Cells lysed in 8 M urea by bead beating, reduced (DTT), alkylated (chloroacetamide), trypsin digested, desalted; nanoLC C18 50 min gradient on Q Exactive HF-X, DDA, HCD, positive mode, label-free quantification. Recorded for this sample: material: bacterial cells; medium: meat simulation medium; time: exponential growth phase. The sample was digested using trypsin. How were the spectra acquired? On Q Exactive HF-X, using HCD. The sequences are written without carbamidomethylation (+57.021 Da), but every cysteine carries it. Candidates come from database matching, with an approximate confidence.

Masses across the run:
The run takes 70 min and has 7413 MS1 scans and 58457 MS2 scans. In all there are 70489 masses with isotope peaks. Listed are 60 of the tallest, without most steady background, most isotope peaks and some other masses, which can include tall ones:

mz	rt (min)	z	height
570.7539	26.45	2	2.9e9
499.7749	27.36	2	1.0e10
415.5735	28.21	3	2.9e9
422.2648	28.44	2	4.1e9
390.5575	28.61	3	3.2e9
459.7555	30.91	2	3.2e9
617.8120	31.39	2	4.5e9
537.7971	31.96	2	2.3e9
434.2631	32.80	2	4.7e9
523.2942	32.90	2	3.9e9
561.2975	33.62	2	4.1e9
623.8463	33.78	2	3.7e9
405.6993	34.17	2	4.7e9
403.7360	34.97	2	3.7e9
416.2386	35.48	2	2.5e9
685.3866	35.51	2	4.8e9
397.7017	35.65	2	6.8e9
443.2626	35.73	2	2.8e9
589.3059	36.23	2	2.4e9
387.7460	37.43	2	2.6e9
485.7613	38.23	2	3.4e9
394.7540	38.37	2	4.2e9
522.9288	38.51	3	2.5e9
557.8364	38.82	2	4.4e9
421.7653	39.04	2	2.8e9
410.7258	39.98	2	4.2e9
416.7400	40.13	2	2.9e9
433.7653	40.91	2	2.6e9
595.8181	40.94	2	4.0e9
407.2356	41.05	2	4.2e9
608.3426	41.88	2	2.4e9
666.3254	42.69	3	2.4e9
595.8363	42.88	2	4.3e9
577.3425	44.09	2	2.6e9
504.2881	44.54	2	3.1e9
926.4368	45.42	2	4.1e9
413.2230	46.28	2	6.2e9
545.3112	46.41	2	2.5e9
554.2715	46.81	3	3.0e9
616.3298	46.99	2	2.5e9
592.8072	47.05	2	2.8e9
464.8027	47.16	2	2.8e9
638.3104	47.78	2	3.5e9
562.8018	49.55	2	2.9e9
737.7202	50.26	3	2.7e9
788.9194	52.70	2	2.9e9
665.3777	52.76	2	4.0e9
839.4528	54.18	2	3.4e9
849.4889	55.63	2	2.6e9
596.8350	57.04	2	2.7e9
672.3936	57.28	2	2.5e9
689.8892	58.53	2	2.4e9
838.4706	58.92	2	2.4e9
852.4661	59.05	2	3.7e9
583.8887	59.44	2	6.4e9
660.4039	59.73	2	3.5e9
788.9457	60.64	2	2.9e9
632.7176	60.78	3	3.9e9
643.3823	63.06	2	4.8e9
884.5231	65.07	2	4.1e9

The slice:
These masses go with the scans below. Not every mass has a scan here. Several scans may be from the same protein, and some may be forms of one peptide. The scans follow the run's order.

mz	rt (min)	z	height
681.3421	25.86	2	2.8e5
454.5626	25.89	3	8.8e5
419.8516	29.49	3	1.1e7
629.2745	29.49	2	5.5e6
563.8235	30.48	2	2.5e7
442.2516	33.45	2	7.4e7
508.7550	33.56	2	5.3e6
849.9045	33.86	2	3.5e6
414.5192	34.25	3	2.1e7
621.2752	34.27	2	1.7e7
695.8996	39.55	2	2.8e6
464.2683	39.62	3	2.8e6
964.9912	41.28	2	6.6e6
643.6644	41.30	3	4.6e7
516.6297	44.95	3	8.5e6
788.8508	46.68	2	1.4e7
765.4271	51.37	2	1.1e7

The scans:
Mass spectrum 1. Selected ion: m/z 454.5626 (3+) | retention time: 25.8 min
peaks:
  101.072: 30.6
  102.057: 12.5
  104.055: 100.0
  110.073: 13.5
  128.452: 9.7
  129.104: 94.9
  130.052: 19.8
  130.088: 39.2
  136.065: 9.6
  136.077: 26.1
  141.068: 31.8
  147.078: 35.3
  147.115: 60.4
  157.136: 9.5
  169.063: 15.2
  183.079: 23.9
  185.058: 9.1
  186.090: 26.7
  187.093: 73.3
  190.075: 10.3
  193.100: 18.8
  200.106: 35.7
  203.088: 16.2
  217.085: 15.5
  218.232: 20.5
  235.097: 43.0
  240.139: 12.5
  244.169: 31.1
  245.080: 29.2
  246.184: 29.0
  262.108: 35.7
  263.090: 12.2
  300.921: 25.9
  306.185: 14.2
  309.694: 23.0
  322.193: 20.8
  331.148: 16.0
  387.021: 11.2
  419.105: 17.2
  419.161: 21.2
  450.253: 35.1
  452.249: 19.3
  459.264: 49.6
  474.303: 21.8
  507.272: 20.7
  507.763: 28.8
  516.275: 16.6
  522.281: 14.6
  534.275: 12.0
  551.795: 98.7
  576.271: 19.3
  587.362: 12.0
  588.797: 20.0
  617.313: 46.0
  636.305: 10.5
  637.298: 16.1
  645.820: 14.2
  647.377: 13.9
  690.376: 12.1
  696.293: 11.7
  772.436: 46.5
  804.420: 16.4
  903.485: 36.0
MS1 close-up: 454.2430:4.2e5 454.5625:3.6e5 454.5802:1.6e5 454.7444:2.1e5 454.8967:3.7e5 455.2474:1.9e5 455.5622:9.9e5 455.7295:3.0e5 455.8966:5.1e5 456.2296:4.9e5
Candidate: ANDEKNSEDIVK
Confidence in the match: almost certain
Other contenders: -
Labelled peaks: 102.057 is imm. E; 129.104 is y1-H2O+; 130.088 is y1-NH3+; 147.115 is y1+; 169.063 is b2-NH3+; 186.090 is b2+; 246.184 is y2+; 474.303 is y4+; 522.281 is y9-H2O++; 588.797 is y10++; 645.820 is y11++; 690.376 is y6+; 804.420 is y7+

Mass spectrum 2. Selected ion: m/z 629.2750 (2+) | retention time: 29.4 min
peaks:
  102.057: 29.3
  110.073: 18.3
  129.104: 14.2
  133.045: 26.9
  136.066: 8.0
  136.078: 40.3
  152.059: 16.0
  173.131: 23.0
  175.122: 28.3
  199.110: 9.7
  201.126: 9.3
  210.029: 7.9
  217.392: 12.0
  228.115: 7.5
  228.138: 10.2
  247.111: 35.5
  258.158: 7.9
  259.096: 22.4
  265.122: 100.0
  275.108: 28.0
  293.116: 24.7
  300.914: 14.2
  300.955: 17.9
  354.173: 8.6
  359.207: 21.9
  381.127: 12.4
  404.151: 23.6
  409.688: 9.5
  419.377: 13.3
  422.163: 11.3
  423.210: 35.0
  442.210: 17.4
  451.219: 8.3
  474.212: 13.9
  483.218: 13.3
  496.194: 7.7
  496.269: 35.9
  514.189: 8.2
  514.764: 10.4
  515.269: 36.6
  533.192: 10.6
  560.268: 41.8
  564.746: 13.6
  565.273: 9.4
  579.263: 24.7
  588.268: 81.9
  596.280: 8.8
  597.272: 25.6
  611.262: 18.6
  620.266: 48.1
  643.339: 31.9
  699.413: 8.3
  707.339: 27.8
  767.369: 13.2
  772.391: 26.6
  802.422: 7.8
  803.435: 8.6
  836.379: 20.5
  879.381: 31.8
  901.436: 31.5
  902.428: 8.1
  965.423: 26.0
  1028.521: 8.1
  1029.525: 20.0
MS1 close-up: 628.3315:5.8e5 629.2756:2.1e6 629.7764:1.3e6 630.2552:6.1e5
Candidate: EYEEFHTM[Oxidation]R
Confidence in the match: almost certain
Other contenders: -
Labelled peaks: 102.057 is a1+; 110.073 is imm. H; 136.078 is imm. Y; 175.122 is y1+; 258.158 is y2-CH4SO+; 259.096 is internal EE; 265.122 is a2+; 275.108 is b2-H2O+; 293.116 is b2+; 354.173 is y5++; 359.207 is y3-CH4SO+; 404.151 is b3-H2O+; 409.688 is y6-H2O++; 422.163 is b3+; 423.210 is y3+; 451.219 is y7-CH4SO++; 474.212 is y7-H2O++; 483.218 is y7++; 496.269 is y4-CH4SO+; 533.192 is b4-H2O+; 560.268 is y4+; 564.746 is y8++; 597.272 is precursor-CH4SO++; 620.266 is precursor-H2O++; 643.339 is y5-CH4SO+; 707.339 is y5+; 836.379 is y6+; 965.423 is y7+

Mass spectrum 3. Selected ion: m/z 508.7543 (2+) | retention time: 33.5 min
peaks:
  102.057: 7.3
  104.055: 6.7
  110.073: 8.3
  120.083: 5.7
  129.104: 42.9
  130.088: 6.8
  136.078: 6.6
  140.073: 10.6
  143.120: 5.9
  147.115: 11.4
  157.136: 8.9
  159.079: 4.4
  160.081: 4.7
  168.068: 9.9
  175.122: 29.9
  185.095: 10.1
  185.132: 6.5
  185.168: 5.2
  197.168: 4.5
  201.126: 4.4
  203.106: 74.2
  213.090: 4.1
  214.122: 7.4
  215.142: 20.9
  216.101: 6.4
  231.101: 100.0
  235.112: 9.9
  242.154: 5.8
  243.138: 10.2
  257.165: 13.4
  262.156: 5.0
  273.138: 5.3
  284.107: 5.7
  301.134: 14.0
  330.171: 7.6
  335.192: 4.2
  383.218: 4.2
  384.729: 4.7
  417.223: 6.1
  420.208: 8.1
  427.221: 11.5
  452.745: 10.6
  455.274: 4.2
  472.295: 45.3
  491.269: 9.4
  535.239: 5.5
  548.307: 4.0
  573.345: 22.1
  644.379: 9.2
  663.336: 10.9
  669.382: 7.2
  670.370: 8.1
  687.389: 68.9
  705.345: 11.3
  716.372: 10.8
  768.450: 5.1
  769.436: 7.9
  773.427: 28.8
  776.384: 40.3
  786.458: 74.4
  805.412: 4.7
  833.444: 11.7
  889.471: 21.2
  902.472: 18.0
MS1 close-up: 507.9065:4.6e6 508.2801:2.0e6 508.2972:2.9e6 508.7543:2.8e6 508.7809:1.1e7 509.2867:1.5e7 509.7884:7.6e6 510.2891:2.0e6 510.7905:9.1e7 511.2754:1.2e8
Candidate: YHFSYTAK
Confidence in the match: highly likely
Other contenders: -
Labelled peaks: 110.073 is imm. H; 120.083 is imm. F; 129.104 is y1-H2O+; 130.088 is y1-NH3+; 136.078 is imm. Y; 147.115 is y1+; 201.126 is y2-NH3+; 273.138 is a2+; 301.134 is b2+; 420.208 is a3+; 427.221 is y7++; 535.239 is b4+; 716.372 is y6+
Probably co-isolated: LAGIDMNRK (2+), giving 185.132 is b2+; 242.154 is b3+; 548.307 is y4+; 663.336 is y5+; 833.444 is y7+

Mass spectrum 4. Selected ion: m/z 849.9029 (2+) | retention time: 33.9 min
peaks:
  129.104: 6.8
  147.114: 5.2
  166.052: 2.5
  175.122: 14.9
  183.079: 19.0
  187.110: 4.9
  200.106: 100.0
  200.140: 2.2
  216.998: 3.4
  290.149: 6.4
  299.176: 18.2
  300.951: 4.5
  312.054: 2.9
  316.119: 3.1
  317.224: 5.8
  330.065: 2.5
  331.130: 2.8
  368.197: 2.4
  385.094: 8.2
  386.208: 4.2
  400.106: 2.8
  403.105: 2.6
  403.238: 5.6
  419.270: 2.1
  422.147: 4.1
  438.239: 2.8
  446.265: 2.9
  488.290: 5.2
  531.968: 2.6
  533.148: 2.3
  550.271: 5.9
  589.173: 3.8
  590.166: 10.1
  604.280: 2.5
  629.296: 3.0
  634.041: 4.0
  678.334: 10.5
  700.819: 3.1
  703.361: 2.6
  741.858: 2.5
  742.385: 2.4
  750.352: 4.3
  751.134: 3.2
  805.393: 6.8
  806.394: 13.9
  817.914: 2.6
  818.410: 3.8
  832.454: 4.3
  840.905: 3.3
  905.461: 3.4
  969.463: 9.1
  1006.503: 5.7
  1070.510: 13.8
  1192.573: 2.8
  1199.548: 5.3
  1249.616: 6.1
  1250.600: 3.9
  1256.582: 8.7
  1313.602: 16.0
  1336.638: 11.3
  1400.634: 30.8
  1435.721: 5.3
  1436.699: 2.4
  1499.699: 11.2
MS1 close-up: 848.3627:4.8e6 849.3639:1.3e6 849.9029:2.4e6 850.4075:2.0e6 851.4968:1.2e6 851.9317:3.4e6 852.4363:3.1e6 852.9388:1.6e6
Candidate: AQVSGGETYQQM[Oxidation]LDR
Confidence in the match: almost certain
Other contenders: -
Labelled peaks: 175.122 is y1+; 183.079 is b2-NH3+; 187.110 is internal VS; 200.106 is b2+; 290.149 is y2+; 299.176 is b3+; 331.130 is internal SGGE; 368.197 is b4-H2O+; 386.208 is b4+; 403.238 is y3+; 550.271 is y4+; 629.296 is b7+; 678.334 is y5+; 700.819 is y12++; 750.352 is y13++; 806.394 is y6+; 840.905 is precursor-H2O++; 905.461 is y7-CH4SO+; 969.463 is y7+; 1070.510 is y8+; 1192.573 is y10-CH4SO+; 1199.548 is y9+; 1256.582 is y10+; 1313.602 is y11+; 1336.638 is y12-CH4SO+; 1400.634 is y12+; 1499.699 is y13+

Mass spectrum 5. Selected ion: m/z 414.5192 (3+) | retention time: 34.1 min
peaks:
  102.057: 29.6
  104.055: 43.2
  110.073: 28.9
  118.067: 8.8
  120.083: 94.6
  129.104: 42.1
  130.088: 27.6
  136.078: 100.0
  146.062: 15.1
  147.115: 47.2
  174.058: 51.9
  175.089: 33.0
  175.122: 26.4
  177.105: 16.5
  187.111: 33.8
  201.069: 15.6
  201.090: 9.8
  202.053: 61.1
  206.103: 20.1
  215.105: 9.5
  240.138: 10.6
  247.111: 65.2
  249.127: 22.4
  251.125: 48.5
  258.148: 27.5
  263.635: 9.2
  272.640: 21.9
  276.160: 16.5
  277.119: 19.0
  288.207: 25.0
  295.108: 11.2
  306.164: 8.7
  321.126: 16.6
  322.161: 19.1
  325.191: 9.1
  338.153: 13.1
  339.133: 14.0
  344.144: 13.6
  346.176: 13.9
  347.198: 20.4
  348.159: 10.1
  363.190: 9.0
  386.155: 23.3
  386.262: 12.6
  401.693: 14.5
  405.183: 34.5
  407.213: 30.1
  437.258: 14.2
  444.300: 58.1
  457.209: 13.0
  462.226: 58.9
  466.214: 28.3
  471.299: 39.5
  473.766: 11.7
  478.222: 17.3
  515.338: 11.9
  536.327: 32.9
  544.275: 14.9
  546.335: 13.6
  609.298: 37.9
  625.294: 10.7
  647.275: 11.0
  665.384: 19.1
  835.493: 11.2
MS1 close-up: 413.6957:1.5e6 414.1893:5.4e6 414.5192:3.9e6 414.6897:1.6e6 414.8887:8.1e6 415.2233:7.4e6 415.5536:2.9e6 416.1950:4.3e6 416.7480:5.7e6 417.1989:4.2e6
Compared with scan 2, this peptide measures about 16.00 Da lighter. Shared peaks include scan 2's y1+. Moved by the same mass, divided by the ion's charge: scan 2's y3+ to 407.213, y4+ to 544.275, y5++ to 346.176.
Candidate: EYEEFHTMR
Confidence in the match: almost certain
Other contenders: -
Labelled peaks: 102.057 is a1+; 104.055 is imm. M; 110.073 is imm. H; 120.083 is imm. F; 136.078 is imm. Y; 175.122 is y1+; 263.635 is y4-H2O++; 272.640 is y4++; 306.164 is y2+; 346.176 is y5++; 401.693 is y6-H2O++; 407.213 is y3+; 466.214 is y7-H2O++; 544.275 is y4+

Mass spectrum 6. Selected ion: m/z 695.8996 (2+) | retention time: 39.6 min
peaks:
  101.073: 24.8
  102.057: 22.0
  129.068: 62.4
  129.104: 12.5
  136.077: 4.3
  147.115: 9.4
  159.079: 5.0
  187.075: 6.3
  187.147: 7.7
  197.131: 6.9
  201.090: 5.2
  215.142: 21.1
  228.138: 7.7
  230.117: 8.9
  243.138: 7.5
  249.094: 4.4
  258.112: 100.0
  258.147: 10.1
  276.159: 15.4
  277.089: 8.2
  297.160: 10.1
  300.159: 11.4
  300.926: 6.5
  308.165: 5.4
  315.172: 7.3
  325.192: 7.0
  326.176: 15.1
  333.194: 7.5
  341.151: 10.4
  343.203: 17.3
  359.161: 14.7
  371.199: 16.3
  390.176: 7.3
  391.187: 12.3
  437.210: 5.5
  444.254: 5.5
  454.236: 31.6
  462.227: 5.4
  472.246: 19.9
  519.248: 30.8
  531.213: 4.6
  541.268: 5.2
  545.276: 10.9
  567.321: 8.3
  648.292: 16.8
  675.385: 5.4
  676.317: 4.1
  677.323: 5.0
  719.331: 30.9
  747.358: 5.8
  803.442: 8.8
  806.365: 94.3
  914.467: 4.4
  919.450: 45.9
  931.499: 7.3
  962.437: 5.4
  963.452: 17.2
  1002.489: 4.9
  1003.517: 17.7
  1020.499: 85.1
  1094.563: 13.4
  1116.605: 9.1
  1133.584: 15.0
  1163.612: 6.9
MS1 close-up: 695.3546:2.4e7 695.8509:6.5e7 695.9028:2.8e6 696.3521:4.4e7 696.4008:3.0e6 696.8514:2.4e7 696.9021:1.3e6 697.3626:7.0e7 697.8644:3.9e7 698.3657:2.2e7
Candidate: KVVNNFTEALQK
Confidence in the match: highly likely
Other contenders: -
Labelled peaks: 147.115 is y1+; 258.147 is y2-NH3+; 803.442 is b7+; 914.467 is b8-H2O+; 1003.517 is b9+; 1116.605 is b10+; 1163.612 is y10+

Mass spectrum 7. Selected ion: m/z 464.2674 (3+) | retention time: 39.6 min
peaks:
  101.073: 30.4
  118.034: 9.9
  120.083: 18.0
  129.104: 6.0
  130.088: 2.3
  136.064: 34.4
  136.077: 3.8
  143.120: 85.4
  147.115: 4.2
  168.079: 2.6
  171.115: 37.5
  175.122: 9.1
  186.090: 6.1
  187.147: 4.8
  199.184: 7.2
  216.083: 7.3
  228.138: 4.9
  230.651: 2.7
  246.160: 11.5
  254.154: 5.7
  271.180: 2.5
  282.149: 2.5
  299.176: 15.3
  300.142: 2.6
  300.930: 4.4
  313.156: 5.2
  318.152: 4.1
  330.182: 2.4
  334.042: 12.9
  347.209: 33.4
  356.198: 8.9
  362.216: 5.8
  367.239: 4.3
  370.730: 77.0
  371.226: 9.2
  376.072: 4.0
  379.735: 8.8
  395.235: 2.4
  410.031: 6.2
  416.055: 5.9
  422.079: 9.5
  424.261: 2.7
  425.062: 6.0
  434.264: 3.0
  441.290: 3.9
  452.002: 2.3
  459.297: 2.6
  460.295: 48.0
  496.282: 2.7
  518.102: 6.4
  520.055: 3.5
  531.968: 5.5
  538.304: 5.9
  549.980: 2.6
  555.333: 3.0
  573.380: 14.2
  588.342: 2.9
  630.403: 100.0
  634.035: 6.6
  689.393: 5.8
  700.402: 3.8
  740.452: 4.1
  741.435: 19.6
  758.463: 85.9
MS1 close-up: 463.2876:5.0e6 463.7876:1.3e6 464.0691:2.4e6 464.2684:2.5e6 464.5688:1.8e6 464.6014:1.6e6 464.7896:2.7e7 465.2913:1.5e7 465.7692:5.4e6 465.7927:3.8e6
Candidate: KVVNNFTEALQK
Confidence in the match: highly likely
Other contenders: -
Labelled peaks: 101.073 is imm. Q; 120.083 is imm. F; 129.104 is y1-H2O+; 130.088 is y1-NH3+; 147.115 is y1+; 424.261 is b4-NH3+; 441.290 is b4+; 459.297 is y4+; 538.304 is b5-NH3+; 555.333 is b5+; 588.342 is y5+; 689.393 is y6+
Probably co-isolated: AVQGILTAR (2+), giving 171.115 is b2+; 175.122 is y1+; 246.160 is y2+; 299.176 is b3+; 347.209 is y3+; 356.198 is b4+; 460.295 is y4+; 573.380 is y5+; 630.403 is y6+; 758.463 is y7+

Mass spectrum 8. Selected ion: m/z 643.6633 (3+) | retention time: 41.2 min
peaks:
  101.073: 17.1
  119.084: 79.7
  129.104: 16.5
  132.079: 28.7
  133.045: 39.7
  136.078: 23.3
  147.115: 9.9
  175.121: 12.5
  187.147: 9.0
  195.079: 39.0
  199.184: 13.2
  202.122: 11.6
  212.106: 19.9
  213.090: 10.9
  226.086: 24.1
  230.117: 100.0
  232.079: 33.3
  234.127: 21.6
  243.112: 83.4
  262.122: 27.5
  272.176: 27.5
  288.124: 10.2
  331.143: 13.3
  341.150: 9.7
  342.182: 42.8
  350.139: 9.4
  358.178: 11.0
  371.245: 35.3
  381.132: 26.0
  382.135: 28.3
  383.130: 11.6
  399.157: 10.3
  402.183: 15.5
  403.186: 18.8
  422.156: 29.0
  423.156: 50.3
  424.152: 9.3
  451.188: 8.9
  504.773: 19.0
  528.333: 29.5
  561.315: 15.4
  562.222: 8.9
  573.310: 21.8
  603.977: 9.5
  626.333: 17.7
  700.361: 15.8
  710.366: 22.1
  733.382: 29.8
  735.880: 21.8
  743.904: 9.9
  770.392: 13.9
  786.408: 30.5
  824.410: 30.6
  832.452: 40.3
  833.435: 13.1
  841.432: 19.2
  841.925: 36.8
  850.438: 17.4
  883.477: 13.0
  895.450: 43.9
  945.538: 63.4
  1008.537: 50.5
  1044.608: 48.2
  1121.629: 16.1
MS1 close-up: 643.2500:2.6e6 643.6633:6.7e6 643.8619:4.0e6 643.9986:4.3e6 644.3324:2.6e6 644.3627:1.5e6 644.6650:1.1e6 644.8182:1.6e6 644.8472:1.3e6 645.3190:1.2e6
Candidate: TQQTADYILANHSDVPR
Confidence in the match: almost certain
Other contenders: -
Labelled peaks: 101.073 is imm. Q; 136.078 is imm. Y; 175.121 is y1+; 202.122 is a2+; 212.106 is b2-H2O+; 213.090 is b2-NH3+; 230.117 is b2+; 272.176 is y2+; 288.124 is internal TAD; 341.150 is b3-NH3+; 350.139 is internal ADY; 358.178 is b3+; 371.245 is y3+; 451.188 is internal TADY; 504.773 is y9++; 561.315 is y10++; 573.310 is y5+; 700.361 is y12++; 710.366 is y6+; 735.880 is y13++; 786.408 is y14++; 824.410 is y7+; 841.432 is y15-H2O++; 841.925 is y15-NH3++; 850.438 is y15++; 895.450 is y8+; 1008.537 is y9+; 1121.629 is y10+
Probably co-isolated: NQVLVNETELK (2+), giving 147.115 is y1+; 243.112 is b2+; 342.182 is b3+; 733.382 is y6+; 832.452 is y7+; 945.538 is y8+; 1044.608 is y9+

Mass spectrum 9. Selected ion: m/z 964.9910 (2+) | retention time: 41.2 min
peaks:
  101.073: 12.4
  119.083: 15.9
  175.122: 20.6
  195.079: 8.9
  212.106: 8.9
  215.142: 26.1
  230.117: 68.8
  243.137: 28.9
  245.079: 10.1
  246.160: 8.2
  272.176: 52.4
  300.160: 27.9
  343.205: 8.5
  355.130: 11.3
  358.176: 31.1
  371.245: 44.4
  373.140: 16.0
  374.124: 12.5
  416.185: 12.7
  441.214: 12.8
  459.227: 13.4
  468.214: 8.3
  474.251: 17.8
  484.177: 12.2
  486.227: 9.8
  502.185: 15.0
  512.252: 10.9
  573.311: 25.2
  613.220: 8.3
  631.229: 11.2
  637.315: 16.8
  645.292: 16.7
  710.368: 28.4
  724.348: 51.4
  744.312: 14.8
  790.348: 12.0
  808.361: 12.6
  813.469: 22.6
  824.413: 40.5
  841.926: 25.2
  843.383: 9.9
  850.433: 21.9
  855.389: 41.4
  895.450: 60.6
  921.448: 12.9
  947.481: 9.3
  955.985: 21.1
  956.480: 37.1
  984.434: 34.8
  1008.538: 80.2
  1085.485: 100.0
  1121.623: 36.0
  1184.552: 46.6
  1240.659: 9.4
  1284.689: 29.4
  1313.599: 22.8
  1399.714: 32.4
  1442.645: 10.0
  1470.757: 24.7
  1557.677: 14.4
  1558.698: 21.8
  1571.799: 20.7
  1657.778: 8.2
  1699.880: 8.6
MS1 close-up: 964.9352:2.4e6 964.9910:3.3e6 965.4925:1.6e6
The same neutral mass as scan 8, at another charge and at about the same time. Shared peaks include scan 8's y3+, y5+, y6+, y7+, y8+, y9+, y10+ and y15++.
Candidate: TQQTADYILANHSDVPR
Confidence in the match: almost certain
Other contenders: -
Labelled peaks: 101.073 is imm. Q; 175.122 is y1+; 212.106 is b2-H2O+; 230.117 is b2+; 272.176 is y2+; 358.176 is b3+; 371.245 is y3+; 416.185 is internal QTAD; 441.214 is b4-H2O+; 459.227 is b4+; 512.252 is b5-H2O+; 573.311 is y5+; 645.292 is b6+; 710.368 is y6+; 790.348 is b7-H2O+; 808.361 is b7+; 824.413 is y7+; 841.926 is y15-NH3++; 850.433 is y15++; 895.450 is y8+; 921.448 is b8+; 955.985 is precursor-H2O++; 956.480 is precursor-NH3++; 1008.538 is y9+; 1121.623 is y10+; 1284.689 is y11+; 1399.714 is y12+; 1470.757 is y13+; 1571.799 is y14+
Probably co-isolated: IEGADEEVTEMSYNNAR (2+), giving 243.137 is b2+; 246.160 is y2+; 300.160 is b3+; 474.251 is y4+; 486.227 is b5+; 637.315 is y5+; 724.348 is y6+; 744.312 is b7+; 843.383 is b8+; 855.389 is y7+; 984.434 is y8+; 1085.485 is y9+; 1184.552 is y10+; 1313.599 is y11+; 1442.645 is y12+; 1557.677 is y13+

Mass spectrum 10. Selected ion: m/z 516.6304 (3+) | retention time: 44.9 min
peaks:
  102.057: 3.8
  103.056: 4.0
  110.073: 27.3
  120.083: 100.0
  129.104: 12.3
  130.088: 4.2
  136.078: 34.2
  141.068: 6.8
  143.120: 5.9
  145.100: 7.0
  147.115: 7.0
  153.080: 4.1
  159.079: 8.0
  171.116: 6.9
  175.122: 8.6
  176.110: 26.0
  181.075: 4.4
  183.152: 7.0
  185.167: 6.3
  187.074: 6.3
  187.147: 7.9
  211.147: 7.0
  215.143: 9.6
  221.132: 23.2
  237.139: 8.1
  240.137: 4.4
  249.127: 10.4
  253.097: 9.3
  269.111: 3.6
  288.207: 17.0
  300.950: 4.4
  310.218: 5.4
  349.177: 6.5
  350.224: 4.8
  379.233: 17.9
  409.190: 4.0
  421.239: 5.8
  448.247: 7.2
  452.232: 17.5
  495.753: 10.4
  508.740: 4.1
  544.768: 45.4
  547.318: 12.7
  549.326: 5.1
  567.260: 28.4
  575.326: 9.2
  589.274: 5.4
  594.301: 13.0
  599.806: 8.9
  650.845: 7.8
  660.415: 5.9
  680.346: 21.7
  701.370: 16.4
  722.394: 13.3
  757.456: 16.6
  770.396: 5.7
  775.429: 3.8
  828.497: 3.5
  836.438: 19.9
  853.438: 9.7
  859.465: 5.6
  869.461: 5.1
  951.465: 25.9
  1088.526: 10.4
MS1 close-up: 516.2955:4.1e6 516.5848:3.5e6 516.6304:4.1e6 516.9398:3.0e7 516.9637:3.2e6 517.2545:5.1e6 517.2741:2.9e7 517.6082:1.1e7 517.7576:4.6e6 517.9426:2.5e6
Candidate: QKYDAIAPLVVSDK selected as M+1
Confidence in the match: highly likely
Other contenders: -
Labelled peaks: 120.083 is b2-H2O++; 129.104 is y1-H2O+; 130.088 is y1-NH3+; 136.078 is imm. Y; 147.115 is y1+; 240.137 is b2-NH3+; 349.177 is y3+; 379.233 is y7++; 448.247 is y4+; 547.318 is y5+; 589.274 is b5-NH3+; 701.370 is b6-H2O+; 757.456 is y7+; 828.497 is y8+; 869.461 is b8-H2O+

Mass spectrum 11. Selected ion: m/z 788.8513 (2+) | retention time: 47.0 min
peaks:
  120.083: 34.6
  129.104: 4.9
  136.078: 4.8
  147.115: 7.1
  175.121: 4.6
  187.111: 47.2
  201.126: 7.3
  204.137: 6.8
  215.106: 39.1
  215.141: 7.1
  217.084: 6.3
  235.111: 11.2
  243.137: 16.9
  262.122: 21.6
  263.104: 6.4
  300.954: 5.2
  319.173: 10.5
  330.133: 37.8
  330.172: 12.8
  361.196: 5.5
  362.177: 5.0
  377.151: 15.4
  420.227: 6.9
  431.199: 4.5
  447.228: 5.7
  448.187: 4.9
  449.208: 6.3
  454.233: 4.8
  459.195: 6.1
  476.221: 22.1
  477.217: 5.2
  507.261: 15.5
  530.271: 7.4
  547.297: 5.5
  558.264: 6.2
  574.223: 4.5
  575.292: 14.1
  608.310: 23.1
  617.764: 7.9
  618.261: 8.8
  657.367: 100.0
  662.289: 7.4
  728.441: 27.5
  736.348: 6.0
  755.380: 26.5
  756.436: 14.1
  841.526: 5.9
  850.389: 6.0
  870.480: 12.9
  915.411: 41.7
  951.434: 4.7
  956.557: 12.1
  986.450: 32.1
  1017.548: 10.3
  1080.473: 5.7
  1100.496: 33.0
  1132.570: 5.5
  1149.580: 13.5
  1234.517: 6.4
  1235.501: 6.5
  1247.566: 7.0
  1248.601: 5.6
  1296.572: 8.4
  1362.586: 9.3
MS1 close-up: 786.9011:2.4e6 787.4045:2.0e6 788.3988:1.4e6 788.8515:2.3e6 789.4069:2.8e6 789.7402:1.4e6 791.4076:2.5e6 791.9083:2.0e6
Candidate: DVDFNACFTSTSGR
Confidence in the match: almost certain
Other contenders: -
Labelled peaks: 120.083 is imm. F; 175.121 is y1+; 187.111 is a2+; 215.106 is b2+; 235.111 is internal DF-CO; 262.122 is internal FN; 263.104 is internal DF; 330.133 is b3+; 362.177 is internal VDF; 377.151 is internal DFN; 420.227 is y4+; 448.187 is internal DFNA; 449.208 is y8-H2O++; 459.195 is b4-H2O+; 476.221 is internal VDFN; 507.261 is y5+; 574.223 is b5-NH3+; 608.310 is y6+; 662.289 is b6+; 755.380 is y7+; 915.411 is y8+; 986.450 is y9+; 1100.496 is y10+; 1247.566 is y11+; 1362.586 is y12+

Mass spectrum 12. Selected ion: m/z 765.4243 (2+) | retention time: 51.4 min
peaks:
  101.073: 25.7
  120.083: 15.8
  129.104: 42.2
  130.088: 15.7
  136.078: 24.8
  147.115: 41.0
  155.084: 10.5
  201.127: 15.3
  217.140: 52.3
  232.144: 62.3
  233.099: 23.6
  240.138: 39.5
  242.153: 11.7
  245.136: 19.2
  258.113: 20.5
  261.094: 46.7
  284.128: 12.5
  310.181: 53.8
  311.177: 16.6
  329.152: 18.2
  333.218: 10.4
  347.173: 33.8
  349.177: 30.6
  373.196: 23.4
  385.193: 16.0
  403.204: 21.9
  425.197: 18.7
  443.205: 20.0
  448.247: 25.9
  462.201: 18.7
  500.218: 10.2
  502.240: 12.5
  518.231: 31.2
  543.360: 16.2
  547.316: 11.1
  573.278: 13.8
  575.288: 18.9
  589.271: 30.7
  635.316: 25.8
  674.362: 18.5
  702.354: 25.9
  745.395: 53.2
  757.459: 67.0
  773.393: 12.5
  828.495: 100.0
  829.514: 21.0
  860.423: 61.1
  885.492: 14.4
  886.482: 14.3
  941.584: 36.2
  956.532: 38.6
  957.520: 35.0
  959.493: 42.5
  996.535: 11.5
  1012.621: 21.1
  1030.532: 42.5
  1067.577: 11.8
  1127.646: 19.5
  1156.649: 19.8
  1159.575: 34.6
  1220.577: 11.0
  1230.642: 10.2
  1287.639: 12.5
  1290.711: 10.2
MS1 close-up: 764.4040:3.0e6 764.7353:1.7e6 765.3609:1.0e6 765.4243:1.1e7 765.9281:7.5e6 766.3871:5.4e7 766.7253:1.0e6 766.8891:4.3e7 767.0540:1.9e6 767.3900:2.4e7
Candidate: [Gln->pyro-Glu]-QKYDAIAPLVVSDK
Confidence in the match: almost certain
Other contenders: -
Labelled peaks: 101.073 is imm. Q; 129.104 is y1-H2O+; 130.088 is y1-NH3+; 136.078 is imm. Y; 147.115 is y1+; 240.138 is b2+; 349.177 is y3+; 385.193 is b3-H2O+; 403.204 is b3+; 448.247 is y4+; 500.218 is b4-H2O+; 518.231 is b4+; 547.316 is y5+; 589.271 is b5+; 674.362 is a6+; 702.354 is b6+; 745.395 is a7+; 757.459 is y7+; 773.393 is b7+; 828.495 is y8+; 941.584 is y9+; 1012.621 is y10+; 1127.646 is y11+; 1290.711 is y12+

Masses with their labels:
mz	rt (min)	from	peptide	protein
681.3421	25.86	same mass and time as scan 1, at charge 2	ANDEKNSEDIVK	Penicillin-binding transpeptidase domain-containing protein (A0A1D2LX13)
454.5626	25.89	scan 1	ANDEKNSEDIVK	Penicillin-binding transpeptidase domain-containing protein (A0A1D2LX13)
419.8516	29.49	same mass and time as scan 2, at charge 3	EYEEFHTM[Oxidation]R	Putative phosphoglycerate mutase (A0A2X0Q2N4)
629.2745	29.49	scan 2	EYEEFHTM[Oxidation]R	Putative phosphoglycerate mutase (A0A2X0Q2N4)
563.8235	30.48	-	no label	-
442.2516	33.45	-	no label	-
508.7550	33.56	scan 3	YHFSYTAK	Penicillin-binding transpeptidase domain-containing protein (A0A1D2LX13)
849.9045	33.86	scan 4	AQVSGGETYQQM[Oxidation]LDR	Putative phosphoglycerate mutase (A0A2X0Q2N4)
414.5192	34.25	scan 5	EYEEFHTMR	Putative phosphoglycerate mutase (A0A2X0Q2N4)
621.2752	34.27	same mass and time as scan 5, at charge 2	EYEEFHTMR	Putative phosphoglycerate mutase (A0A2X0Q2N4)
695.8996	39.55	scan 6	KVVNNFTEALQK	Penicillin-binding transpeptidase domain-containing protein (A0A1D2LX13)
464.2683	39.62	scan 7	KVVNNFTEALQK	Penicillin-binding transpeptidase domain-containing protein (A0A1D2LX13)
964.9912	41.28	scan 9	TQQTADYILANHSDVPR	Putative phosphoglycerate mutase (A0A2X0Q2N4)
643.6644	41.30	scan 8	TQQTADYILANHSDVPR	Putative phosphoglycerate mutase (A0A2X0Q2N4)
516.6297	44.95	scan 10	QKYDAIAPLVVSDK selected as M+1	Penicillin-binding transpeptidase domain-containing protein (A0A1D2LX13)
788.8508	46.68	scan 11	DVDFNACFTSTSGR	Putative phosphoglycerate mutase (A0A2X0Q2N4)
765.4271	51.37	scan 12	[Gln->pyro-Glu]-QKYDAIAPLVVSDK	Penicillin-binding transpeptidase domain-containing protein (A0A1D2LX13)

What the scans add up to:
- Scans 1, 3, 6, 7, 10 and 12: 4 peptides of Penicillin-binding transpeptidase domain-containing protein (CNY62_03105, A0A1D2LX13). These scans cover residues 44-81 and 111-118 of its 679 residues.
- Scans 2, 4, 5, 8, 9 and 11: 4 peptides of Putative phosphoglycerate mutase (BTBSAS_60053, A0A2X0Q2N4). These scans cover residues 48-78, 102-110 and 118-132 of its 212 residues.